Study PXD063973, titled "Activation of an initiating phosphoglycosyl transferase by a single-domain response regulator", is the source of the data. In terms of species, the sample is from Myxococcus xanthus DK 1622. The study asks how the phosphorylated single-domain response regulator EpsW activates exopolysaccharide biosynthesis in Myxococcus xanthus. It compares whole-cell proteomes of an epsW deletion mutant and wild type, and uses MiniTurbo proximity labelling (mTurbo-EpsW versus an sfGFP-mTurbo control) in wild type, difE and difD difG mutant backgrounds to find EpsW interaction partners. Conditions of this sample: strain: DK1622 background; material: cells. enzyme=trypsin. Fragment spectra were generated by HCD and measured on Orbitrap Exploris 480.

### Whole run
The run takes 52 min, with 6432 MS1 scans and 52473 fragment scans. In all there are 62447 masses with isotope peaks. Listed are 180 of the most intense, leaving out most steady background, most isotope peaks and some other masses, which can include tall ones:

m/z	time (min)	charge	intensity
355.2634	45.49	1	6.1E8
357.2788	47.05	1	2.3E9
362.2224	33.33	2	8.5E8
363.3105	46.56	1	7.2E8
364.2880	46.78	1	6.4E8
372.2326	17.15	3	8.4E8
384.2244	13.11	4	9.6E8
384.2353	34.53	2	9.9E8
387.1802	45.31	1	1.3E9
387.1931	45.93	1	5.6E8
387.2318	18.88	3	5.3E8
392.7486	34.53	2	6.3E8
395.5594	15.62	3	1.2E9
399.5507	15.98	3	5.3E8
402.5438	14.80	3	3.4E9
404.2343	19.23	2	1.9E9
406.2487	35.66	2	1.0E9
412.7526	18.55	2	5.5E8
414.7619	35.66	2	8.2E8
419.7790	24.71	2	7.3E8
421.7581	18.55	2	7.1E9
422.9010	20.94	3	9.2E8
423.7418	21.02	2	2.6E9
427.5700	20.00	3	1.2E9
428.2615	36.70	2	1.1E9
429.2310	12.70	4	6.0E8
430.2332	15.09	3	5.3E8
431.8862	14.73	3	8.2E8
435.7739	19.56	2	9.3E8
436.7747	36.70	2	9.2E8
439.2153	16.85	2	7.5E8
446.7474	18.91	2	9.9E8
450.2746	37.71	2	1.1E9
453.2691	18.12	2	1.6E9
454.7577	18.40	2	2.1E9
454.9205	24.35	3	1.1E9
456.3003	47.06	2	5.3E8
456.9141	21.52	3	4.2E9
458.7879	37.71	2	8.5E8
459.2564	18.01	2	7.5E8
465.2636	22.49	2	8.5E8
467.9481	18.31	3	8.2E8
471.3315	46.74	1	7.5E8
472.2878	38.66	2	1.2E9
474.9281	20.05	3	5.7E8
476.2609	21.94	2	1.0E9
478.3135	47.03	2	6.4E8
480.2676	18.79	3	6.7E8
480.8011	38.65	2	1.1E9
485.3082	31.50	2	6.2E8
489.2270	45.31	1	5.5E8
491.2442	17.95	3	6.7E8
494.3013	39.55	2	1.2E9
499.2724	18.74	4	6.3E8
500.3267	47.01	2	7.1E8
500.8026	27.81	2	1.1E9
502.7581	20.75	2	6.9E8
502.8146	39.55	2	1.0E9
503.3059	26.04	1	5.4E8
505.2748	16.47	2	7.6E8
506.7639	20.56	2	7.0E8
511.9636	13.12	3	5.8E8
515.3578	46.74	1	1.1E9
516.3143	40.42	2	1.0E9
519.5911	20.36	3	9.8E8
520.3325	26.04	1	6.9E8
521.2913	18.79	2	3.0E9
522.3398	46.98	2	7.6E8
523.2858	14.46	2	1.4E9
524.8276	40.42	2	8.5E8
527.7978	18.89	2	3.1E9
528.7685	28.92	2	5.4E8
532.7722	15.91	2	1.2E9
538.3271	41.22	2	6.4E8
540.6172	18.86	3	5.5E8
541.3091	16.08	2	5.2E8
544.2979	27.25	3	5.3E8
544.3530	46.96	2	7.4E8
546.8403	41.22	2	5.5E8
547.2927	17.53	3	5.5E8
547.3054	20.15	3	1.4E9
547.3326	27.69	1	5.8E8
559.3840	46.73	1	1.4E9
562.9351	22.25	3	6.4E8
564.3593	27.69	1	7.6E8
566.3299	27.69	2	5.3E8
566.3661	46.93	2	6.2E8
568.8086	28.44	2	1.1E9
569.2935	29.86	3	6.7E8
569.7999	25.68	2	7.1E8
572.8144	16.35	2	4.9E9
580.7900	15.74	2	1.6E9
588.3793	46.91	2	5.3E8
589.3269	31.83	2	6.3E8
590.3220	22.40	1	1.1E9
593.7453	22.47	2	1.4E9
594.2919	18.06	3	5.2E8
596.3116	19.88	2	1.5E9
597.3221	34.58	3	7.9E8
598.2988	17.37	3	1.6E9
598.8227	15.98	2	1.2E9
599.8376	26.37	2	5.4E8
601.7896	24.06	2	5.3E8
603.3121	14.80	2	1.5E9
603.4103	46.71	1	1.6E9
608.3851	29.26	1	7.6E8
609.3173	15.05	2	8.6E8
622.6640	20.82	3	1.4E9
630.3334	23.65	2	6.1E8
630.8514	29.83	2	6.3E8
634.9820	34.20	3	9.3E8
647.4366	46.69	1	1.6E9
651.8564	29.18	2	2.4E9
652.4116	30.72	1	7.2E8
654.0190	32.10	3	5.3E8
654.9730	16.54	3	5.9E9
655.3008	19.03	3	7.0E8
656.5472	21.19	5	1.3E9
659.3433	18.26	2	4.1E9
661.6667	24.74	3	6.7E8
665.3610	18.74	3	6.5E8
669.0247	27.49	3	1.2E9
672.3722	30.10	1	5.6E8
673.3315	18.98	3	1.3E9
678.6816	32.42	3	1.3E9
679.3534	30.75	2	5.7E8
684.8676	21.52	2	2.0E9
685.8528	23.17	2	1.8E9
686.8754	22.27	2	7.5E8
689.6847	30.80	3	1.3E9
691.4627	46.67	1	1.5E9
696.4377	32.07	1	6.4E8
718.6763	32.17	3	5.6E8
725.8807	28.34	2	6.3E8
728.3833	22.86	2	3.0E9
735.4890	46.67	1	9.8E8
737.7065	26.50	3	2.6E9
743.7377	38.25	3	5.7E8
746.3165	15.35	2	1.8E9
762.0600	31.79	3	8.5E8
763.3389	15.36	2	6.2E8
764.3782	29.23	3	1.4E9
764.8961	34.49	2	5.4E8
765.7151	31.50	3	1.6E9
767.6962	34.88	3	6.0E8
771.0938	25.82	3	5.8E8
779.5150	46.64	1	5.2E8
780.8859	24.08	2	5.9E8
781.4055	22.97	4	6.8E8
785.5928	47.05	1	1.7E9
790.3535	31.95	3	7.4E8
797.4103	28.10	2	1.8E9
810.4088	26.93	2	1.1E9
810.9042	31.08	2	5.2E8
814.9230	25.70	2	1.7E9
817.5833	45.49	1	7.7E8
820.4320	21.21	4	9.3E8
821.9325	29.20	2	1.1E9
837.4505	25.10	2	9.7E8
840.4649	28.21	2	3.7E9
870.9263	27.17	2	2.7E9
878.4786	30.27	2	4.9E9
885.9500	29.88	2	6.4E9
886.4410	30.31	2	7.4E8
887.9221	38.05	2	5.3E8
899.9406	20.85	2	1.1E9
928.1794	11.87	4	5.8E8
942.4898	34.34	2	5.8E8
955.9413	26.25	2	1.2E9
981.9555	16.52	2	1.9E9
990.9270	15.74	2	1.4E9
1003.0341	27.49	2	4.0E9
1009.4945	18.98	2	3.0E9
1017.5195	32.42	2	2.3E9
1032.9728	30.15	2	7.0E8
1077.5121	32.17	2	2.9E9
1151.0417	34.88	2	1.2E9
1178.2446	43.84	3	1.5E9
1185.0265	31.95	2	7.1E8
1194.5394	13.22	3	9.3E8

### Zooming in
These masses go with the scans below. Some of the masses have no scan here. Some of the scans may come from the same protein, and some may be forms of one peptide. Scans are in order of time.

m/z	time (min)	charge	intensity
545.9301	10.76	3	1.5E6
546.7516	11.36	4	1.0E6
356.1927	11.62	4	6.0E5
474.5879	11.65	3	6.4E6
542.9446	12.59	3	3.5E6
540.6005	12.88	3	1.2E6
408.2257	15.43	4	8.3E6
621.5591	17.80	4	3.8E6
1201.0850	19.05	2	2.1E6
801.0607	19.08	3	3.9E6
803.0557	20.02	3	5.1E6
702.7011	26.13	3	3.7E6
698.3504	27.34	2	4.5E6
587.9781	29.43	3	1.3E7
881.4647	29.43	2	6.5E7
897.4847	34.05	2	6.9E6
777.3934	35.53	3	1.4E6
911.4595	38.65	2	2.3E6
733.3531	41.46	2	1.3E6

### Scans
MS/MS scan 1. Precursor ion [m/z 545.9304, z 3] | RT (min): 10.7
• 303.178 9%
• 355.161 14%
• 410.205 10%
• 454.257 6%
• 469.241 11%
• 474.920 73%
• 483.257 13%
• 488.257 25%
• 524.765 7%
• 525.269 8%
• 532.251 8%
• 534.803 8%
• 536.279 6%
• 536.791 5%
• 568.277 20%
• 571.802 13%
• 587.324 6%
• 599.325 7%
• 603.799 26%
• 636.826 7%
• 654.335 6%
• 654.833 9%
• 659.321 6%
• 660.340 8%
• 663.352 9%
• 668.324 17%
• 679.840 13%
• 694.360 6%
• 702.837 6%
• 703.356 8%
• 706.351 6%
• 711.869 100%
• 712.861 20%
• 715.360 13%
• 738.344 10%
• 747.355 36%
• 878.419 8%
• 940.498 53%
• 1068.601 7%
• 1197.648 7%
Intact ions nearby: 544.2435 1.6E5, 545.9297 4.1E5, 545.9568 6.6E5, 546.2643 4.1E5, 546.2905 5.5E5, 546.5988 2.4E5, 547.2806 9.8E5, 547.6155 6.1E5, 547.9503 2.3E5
Rank 1: AAASEASGLAM(+15.99)KGDNAR [0.99]
Fragment matches: 524.77 is y10(2+); 525.27 is y10(2+) isotope; 532.25 is y5; 536.28 is y11-CH4SO(2+); 568.28 is y11(2+); 571.80 is y12-CH4SO(2+); 603.80 is y12(2+); 659.32 is y13-H2O(2+); 660.34 is y6; 668.32 is y13(2+); 702.84 is y14-H2O(2+); 715.36 is y15-CH4SO(2+); 738.34 is y15-H2O(2+); 747.36 is y15(2+); 878.42 is y8
Likely co-fragmented peptide: NVPQEKPAANVNAGAR, charge 3, m/z 545.96; its peaks: 303.18 is y3; 488.26 is y5; 587.32 is y6; 940.50 is y10

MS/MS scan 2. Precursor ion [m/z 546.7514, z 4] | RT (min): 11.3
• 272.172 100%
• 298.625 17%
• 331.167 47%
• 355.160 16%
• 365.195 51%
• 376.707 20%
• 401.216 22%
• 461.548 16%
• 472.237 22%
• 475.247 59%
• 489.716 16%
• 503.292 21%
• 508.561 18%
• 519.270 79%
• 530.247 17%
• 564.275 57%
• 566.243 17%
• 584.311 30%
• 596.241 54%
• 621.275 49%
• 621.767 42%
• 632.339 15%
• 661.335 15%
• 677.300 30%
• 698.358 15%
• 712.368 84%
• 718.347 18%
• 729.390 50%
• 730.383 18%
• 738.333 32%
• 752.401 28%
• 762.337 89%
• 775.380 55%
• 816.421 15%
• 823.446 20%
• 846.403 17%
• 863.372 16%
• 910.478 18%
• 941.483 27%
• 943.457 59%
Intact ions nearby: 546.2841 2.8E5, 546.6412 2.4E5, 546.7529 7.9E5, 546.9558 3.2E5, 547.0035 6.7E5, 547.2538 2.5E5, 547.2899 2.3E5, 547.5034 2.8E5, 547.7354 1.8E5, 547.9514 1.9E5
Rank 1: THQNDLEEHHPAGGPYEPR [0.99]
Fragment matches: 272.17 is y2; 298.63 is b5(2+); 331.17 is y5(2+); 401.22 is y3; 472.24 is y9(2+); 508.56 is b14(3+); 530.25 is y14(3+); 564.28 is y4; 596.24 is b5; 621.28 is b10(2+); 661.34 is y5; 718.35 is y6; 738.33 is y13(2+); 762.34 is b14(2+); 775.38 is y7; 846.40 is y8; 943.46 is y9
Likely co-fragmented peptide: RPTTGAPAASPEAGTVR, charge 3, m/z 546.95; its peaks: 503.29 is y5; 584.31 is b6; 632.34 is y6; 729.39 is y7; 752.40 is b8; 816.42 is y8; 823.45 is b9; 910.48 is b10

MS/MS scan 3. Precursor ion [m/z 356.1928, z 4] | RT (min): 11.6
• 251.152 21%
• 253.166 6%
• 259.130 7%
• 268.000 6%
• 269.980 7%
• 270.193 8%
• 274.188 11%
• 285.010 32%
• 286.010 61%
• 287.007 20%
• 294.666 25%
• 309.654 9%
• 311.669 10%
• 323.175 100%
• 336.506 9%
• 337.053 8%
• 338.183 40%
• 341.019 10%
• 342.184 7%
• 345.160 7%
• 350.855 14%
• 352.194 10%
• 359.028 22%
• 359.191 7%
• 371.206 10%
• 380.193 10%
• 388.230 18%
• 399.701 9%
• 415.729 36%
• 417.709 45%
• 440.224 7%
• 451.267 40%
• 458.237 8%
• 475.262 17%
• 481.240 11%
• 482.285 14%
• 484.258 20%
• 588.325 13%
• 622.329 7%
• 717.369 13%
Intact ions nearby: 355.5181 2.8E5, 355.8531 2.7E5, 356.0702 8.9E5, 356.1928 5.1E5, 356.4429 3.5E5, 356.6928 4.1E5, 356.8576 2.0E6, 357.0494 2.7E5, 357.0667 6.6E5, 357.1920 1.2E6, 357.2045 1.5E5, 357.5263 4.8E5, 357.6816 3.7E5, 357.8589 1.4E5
Rank 1: HLQKDPDLSNVR [0.99]
Fragment matches: 251.15 is b2; 274.19 is y2; 311.67 is b5(2+); 352.19 is y6(2+); 371.21 is y3-NH3; 388.23 is y3; 417.71 is b7(2+); 458.24 is y8(2+); 475.26 is y4; 622.33 is b5
Likely co-fragmented peptide: THLEHIYR, charge 3, m/z 356.86; its peaks: 338.18 is y2; 451.27 is y3; 481.24 is b4; 588.33 is y4; 717.37 is y5

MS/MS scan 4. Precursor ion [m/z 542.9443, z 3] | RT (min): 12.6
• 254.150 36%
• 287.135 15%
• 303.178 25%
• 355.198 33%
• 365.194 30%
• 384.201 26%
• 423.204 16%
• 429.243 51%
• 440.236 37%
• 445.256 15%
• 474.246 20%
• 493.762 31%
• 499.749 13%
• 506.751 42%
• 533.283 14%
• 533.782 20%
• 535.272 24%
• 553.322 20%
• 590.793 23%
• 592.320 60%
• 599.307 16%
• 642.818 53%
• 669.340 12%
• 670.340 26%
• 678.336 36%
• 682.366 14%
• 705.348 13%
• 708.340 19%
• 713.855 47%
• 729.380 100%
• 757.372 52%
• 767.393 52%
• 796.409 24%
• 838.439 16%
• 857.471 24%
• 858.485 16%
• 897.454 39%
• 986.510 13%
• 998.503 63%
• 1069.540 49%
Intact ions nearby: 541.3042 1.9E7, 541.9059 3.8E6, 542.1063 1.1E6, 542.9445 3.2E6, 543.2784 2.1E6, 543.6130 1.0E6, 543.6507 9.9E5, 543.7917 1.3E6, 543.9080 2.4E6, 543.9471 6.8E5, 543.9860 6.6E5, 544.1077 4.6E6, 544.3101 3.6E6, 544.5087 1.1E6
Rank 1: LSAASQATTNELHQR [0.99]
Fragment matches: 254.15 is b3-H2O; 287.14 is ASQ internal; 303.18 is y2; 440.24 is y3; 499.75 is y8(2+); 535.27 is y9(2+); 553.32 is y4; 590.79 is y10-NH3(2+); 599.31 is y10(2+); 642.82 is y11(2+); 678.34 is y12(2+); 682.37 is y5; 705.35 is y13-NH3(2+); 713.86 is y13(2+); 757.37 is y14(2+); 796.41 is y6; 897.45 is y7; 998.50 is y8; 1069.54 is y9

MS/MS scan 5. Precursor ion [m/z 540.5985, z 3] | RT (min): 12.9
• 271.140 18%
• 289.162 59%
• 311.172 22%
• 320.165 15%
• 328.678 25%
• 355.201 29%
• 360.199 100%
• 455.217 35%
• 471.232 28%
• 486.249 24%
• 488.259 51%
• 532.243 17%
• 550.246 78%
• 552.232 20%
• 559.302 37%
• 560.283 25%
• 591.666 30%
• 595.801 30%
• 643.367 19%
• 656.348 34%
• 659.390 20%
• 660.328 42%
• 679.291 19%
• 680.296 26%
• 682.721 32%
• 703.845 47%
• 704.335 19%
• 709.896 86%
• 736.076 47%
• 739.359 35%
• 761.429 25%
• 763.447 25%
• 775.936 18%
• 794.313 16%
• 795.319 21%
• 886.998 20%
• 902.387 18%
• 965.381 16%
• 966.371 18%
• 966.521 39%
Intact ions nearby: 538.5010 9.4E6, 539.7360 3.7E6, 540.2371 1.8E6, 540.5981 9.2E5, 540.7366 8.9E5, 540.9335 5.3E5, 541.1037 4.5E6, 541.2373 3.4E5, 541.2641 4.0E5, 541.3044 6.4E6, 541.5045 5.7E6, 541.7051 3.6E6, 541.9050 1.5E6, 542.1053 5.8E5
Against scan 1, this peptide measures about 16.00 Da lighter. Recurring here: that scan's y5. Moved by the same mass, divided by the ion's charge: that scan's y11(2+) to 560.28, y12(2+) to 595.80, y13(2+) to 660.33, y15(2+) to 739.36.
Rank 1: AAASEASGLAMKGDNAR [0.99]
Fragment matches: 360.20 is y3; 488.26 is y9(2+); 532.24 is y5; 560.28 is y11(2+); 595.80 is y12(2+); 660.33 is y13(2+); 703.85 is y14(2+); 739.36 is y15(2+)
Likely co-fragmented peptide: LGNDEPM(+15.99)MR, charge 2, m/z 539.74; its peaks: 550.25 is y4; 679.29 is y5; 794.31 is y6; 965.38 is y8

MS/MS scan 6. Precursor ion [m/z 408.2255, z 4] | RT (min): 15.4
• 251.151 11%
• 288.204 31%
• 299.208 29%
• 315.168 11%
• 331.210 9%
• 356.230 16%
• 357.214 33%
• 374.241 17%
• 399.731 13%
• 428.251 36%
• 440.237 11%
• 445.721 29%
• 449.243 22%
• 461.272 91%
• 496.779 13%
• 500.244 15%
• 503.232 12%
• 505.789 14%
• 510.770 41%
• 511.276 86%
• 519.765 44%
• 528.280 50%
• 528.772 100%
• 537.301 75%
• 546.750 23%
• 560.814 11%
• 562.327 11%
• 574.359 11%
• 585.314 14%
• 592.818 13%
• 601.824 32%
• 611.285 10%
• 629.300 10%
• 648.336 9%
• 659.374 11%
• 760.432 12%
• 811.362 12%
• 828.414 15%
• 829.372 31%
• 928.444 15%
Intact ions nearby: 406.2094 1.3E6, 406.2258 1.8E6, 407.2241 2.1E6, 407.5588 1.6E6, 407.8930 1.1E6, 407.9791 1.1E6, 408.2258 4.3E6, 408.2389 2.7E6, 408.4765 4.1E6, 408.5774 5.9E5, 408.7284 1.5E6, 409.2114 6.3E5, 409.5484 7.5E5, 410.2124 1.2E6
Rank 1: unassigned
A peptide near this m/z would explain some peaks: KVAEENRLDISQVK, charge 4, m/z 407.98; its peaks: 299.21 is b3; 374.24 is y3; 428.25 is b4; 461.27 is y4; 574.36 is y5

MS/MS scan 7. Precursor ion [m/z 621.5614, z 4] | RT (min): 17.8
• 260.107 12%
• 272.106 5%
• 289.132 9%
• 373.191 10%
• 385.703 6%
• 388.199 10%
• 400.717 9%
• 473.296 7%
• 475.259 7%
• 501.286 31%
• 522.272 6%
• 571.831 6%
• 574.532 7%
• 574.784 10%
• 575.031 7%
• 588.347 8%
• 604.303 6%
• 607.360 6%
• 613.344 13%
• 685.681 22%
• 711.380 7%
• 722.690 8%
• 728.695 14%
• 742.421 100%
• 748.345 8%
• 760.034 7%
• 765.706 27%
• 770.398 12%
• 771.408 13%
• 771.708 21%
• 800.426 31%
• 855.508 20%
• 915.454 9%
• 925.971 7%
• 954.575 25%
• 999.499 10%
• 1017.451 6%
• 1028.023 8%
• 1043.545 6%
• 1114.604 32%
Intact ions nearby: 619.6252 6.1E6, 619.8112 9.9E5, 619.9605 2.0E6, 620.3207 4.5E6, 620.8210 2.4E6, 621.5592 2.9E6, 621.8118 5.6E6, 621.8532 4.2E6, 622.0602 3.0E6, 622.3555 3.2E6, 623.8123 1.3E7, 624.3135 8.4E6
Rank 1: AVEEGFDDAKHLQKDPDLSNVR [0.99]
Fragment matches: 400.72 is y7(2+); 475.26 is y4; 522.27 is y9(2+); 588.35 is y5; 685.68 is y18(3+); 711.38 is y12(2+); 728.70 is y19(3+); 771.71 is y20(3+); 800.43 is y7; 915.45 is y8; 925.97 is y16(2+); 999.50 is y17(2+); 1028.02 is y18(2+); 1043.55 is y9
Likely co-fragmented peptide: KC(+57.02)VIPAAGLGTR, charge 2, m/z 621.85; its peaks: 289.13 is b2; 388.20 is b3; 501.29 is b4; 742.42 is y8; 855.51 is y9; 954.58 is y10; 1114.60 is y11

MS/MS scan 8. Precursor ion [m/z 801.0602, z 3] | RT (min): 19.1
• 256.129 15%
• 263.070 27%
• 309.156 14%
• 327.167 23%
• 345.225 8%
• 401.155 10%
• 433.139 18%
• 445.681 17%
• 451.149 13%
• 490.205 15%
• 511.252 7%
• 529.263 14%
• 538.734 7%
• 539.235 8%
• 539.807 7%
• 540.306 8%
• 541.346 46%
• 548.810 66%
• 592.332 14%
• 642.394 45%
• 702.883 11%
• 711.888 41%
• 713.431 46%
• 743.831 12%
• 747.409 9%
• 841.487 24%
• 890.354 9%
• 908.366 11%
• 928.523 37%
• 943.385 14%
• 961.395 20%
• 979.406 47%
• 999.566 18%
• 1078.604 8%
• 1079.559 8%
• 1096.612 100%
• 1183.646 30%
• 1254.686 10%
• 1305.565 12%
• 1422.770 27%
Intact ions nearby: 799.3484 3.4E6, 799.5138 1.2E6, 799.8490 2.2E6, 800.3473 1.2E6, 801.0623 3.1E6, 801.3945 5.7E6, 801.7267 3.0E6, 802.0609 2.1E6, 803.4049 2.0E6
Rank 1: M(+15.99)DSTPTTSAAPAASPASQATPVAVR [0.99]
Fragment matches: 256.13 is ASP internal; 263.07 is b2; 327.17 is SAAP internal; 345.23 is y3; 433.14 is b4-H2O; 451.15 is b4; 529.26 is PTTSAA internal; 539.81 is y11-H2O(2+); 540.31 is y11-H2O(2+) isotope; 541.35 is y5; 548.81 is y11(2+); 592.33 is y12(2+); 642.39 is y6; 702.88 is y15-H2O(2+); 711.89 is y15(2+); 713.43 is y7; 747.41 is y16(2+); 841.49 is y8; 890.35 is b9-H2O; 908.37 is b9; 928.52 is y9; 961.40 is b10-H2O; 979.41 is b10; 999.57 is y10; 1078.60 is y11-H2O; 1096.61 is y11; 1183.65 is y12; 1254.69 is y13; 1305.57 is b14; 1422.77 is y15

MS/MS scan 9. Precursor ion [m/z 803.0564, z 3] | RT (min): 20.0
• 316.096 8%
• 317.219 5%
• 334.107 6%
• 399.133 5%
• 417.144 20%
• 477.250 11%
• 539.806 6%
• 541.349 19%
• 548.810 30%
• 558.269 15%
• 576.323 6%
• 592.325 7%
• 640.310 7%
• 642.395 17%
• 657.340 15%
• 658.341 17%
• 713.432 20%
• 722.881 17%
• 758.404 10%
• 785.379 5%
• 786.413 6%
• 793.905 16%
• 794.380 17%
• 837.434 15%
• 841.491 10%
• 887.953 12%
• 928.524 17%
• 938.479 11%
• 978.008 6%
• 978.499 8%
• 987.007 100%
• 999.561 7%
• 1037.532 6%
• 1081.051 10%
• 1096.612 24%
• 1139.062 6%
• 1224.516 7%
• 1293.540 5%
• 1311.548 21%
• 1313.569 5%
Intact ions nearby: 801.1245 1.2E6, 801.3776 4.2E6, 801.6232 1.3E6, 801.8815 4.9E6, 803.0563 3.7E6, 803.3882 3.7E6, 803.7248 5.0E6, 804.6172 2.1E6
Rank 1: unknown

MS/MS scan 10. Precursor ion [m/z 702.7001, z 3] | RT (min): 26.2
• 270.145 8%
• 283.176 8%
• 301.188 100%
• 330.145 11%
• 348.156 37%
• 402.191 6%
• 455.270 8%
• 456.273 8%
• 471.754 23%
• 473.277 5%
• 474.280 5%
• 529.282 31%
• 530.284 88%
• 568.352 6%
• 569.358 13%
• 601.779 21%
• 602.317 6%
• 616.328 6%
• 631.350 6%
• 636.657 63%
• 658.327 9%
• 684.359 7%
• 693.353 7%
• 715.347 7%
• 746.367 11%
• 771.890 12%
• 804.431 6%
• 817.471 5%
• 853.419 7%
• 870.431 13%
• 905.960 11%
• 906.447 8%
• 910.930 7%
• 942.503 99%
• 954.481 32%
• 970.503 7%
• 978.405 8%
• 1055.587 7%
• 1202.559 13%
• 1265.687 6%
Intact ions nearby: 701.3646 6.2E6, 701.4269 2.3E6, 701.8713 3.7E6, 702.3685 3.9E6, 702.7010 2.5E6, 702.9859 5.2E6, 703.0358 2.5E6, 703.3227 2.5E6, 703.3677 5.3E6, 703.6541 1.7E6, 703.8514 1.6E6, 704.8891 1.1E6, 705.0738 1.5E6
Rank 1: VVPAGC(+57.02)SGLGYDLNLVKESK [0.90]
Fragment matches: 473.28 is y4-H2O; 636.66 is y18(3+); 817.47 is y7; 870.43 is y16(2+); 905.96 is y17(2+); 954.48 is y18(2+); 1265.69 is y11

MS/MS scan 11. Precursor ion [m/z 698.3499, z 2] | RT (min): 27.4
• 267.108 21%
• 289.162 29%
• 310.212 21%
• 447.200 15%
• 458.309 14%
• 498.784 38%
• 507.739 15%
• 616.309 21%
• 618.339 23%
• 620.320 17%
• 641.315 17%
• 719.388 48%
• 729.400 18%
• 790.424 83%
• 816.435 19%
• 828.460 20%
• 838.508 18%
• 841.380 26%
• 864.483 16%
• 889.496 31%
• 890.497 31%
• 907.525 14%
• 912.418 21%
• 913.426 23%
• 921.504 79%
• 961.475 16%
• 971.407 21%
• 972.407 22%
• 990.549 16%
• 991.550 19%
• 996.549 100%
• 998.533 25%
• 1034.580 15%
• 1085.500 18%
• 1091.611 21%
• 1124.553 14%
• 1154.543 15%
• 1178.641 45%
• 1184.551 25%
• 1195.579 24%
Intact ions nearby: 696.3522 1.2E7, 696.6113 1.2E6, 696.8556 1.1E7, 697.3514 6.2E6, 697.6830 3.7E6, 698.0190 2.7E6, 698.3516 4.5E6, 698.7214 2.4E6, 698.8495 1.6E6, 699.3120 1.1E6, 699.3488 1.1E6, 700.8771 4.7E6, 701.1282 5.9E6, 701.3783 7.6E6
Rank 1: GC(+57.02)SGLGYDLNLVK [0.90]
Fragment matches: 864.48 is y7; 921.50 is y8; 1034.58 is y9; 1091.61 is y10; 1178.64 is y11

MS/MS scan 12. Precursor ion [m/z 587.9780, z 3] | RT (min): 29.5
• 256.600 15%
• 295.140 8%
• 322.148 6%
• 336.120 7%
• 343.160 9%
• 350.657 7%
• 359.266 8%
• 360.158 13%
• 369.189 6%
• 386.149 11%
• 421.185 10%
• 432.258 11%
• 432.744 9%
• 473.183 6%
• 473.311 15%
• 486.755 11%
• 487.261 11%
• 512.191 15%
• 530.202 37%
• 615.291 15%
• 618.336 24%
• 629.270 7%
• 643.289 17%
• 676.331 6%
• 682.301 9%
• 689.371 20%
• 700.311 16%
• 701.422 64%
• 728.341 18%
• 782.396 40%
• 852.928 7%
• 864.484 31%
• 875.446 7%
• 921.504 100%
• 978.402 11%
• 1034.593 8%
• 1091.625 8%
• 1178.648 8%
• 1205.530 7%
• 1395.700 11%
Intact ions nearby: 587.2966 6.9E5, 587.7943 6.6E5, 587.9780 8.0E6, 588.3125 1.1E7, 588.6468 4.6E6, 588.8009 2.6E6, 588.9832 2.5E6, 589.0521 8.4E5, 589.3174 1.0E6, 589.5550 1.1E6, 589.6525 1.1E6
Compared with scan 10, the neutral mass is about 344.17 Da lighter. Moved by the same mass, divided by the ion's charge: that scan's y7 to 473.31 (y4 here), y11 to 921.50 (y8 here), y18(2+) to 782.40 (y15(2+) here).
Rank 1: VVPAGC(+57.02)SGLGYDLNLVK [0.99]
Fragment matches: 336.12 is GYD internal; 343.16 is DLN internal; 359.27 is y3; 386.15 is PAGC(+57.02) internal; 432.74 is y7(2+); 473.18 is PAGC(+57.02)S internal; 473.31 is y4; 530.20 is PAGC(+57.02)SG internal; 701.42 is y6; 728.34 is b8; 782.40 is y15(2+); 864.48 is y7; 921.50 is y8; 1034.59 is y9; 1091.63 is y10; 1178.65 is y11; 1395.70 is y13

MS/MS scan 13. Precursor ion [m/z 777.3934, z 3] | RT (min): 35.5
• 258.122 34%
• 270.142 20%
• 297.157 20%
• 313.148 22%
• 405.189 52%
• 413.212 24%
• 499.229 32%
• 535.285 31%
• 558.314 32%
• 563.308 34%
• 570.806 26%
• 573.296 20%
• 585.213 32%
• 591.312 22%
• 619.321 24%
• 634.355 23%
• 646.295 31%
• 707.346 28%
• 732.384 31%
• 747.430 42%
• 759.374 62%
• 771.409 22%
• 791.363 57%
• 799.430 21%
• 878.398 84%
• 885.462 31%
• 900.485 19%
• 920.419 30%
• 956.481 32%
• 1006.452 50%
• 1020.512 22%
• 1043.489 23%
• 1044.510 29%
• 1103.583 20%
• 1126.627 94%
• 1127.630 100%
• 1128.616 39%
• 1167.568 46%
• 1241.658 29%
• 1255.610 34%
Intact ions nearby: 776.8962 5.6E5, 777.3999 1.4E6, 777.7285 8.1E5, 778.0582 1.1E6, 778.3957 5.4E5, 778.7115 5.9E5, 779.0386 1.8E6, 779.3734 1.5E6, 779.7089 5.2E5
Rank 1: AAAQAPFLEGLAALQSGDSTGAQR [0.90]
Fragment matches: 297.16 is QAP internal; 413.21 is b5; 619.32 is y6; 707.35 is y15-H2O(2+); 791.36 is y8; 878.40 is y9; 956.48 is b10; 1006.45 is y10

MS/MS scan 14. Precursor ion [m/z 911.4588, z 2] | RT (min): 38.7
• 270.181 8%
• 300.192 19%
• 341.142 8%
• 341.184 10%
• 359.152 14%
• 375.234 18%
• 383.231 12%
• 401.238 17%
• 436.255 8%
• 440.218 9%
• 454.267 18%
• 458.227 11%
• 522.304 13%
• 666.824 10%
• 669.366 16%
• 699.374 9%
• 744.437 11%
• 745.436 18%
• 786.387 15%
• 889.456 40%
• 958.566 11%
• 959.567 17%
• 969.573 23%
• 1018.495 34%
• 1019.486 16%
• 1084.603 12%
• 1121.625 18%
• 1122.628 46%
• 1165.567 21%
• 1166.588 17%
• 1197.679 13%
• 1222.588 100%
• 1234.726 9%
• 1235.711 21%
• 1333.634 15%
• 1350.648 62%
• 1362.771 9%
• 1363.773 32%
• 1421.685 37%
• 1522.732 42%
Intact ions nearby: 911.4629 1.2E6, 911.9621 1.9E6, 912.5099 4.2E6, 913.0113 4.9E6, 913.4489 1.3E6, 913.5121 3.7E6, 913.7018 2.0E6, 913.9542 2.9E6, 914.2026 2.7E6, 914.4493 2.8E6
Rank 1: SVITAQGFEGYFFSIR [0.99]
Fragment matches: 300.19 is b3; 375.23 is y3; 383.23 is b4-H2O; 401.24 is b4; 454.27 is b5-H2O; 522.30 is y4; 666.82 is y11-H2O(2+); 669.37 is y5; 889.46 is y7; 1018.50 is y8; 1165.57 is y9; 1222.59 is y10; 1350.65 is y11; 1421.69 is y12; 1522.73 is y13
Likely co-fragmented peptide: ESAAVQIYTLGNALLTR, charge 2, m/z 910.50; its peaks: 458.23 is b5; 744.44 is y7; 958.57 is y9; 1121.63 is y10; 1362.77 is y12

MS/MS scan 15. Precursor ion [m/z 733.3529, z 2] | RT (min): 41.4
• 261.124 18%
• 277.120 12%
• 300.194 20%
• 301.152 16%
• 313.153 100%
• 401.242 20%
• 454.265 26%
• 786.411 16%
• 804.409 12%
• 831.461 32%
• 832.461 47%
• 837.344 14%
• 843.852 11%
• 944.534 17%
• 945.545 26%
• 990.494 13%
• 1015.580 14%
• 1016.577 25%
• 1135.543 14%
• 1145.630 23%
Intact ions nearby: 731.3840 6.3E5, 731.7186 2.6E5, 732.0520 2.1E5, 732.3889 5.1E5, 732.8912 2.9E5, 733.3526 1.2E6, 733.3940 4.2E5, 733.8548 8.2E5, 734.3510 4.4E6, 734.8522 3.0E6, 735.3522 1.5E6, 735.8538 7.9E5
Relative to scan 14, this peptide measures about 356.21 Da lighter. Shared peaks include scan 14's b3 and b4. Moved by the same mass: that scan's y5 to 313.15 (y2 here).
Rank 1: SVITAQGFEGYFF [0.90]
Fragment matches: 277.12 is FE internal; 300.19 is b3; 301.15 is TAQ internal; 313.15 is y2; 401.24 is b4; 454.27 is b5-H2O; 786.41 is b8-H2O; 990.49 is b10; 1135.54 is b11-H2O

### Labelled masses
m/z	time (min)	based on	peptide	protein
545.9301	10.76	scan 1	AAASEASGLAM(+15.99)KGDNAR	Uncharacterized protein (Q1D1C2)
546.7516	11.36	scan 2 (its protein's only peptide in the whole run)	THQNDLEEHHPAGGPYEPR	Monovalent cation/proton antiporter, MnhG/PhaG family (Q1D5M9) (rests on one peptide)
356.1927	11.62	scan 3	HLQKDPDLSNVR	Uncharacterized protein (Q1D1C2)
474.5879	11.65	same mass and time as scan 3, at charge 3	HLQKDPDLSNVR	Uncharacterized protein (Q1D1C2)
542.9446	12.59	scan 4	LSAASQATTNELHQR	Tetratricopeptide repeat protein (Q1D3L5)
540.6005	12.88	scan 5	AAASEASGLAMKGDNAR	Uncharacterized protein (Q1D1C2)
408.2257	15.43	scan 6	no label	-
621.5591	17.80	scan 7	AVEEGFDDAKHLQKDPDLSNVR	Uncharacterized protein (Q1D1C2)
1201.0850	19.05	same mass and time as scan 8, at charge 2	M(+15.99)DSTPTTSAAPAASPASQATPVAVR	Iron-sulfur cluster assembly accessory protein (A0A7Y4MPT8)
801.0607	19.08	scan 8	M(+15.99)DSTPTTSAAPAASPASQATPVAVR	Iron-sulfur cluster assembly accessory protein (A0A7Y4MPT8)
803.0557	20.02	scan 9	no label	-
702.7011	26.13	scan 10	VVPAGC(+57.02)SGLGYDLNLVKESK	Iron-sulfur cluster assembly accessory protein (A0A7Y4MPT8)
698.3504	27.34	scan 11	GC(+57.02)SGLGYDLNLVK	Iron-sulfur cluster assembly accessory protein (A0A7Y4MPT8)
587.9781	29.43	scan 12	VVPAGC(+57.02)SGLGYDLNLVK	Iron-sulfur cluster assembly accessory protein (A0A7Y4MPT8)
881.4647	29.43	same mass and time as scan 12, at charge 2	VVPAGC(+57.02)SGLGYDLNLVK	Iron-sulfur cluster assembly accessory protein (A0A7Y4MPT8)
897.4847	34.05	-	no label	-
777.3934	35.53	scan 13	AAAQAPFLEGLAALQSGDSTGAQR	Tetratricopeptide repeat protein (Q1D3L5)
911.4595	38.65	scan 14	SVITAQGFEGYFFSIR	a variant or close relative of Iron-sulfur cluster assembly accessory protein (A0A7Y4MPT8)
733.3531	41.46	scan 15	SVITAQGFEGYFF	a variant or close relative of Iron-sulfur cluster assembly accessory protein (A0A7Y4MPT8)

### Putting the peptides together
- Scans 1, 3, 5 and 7: 3 peptides of Uncharacterized protein (MXAN_5404, Q1D1C2). These scans cover residues 121-137 and 179-200 of its 398 residues.
- Scans 4 and 13: 2 peptides of Tetratricopeptide repeat protein (MXAN_4590, Q1D3L5). These scans cover residues 194-208 and 240-263 of its 342 residues.
- Scans 8, 10, 11, 12, 14 and 15: 6 peptides of Iron-sulfur cluster assembly accessory protein (HNV28_07690, A0A7Y4MPT8) or of its close relatives.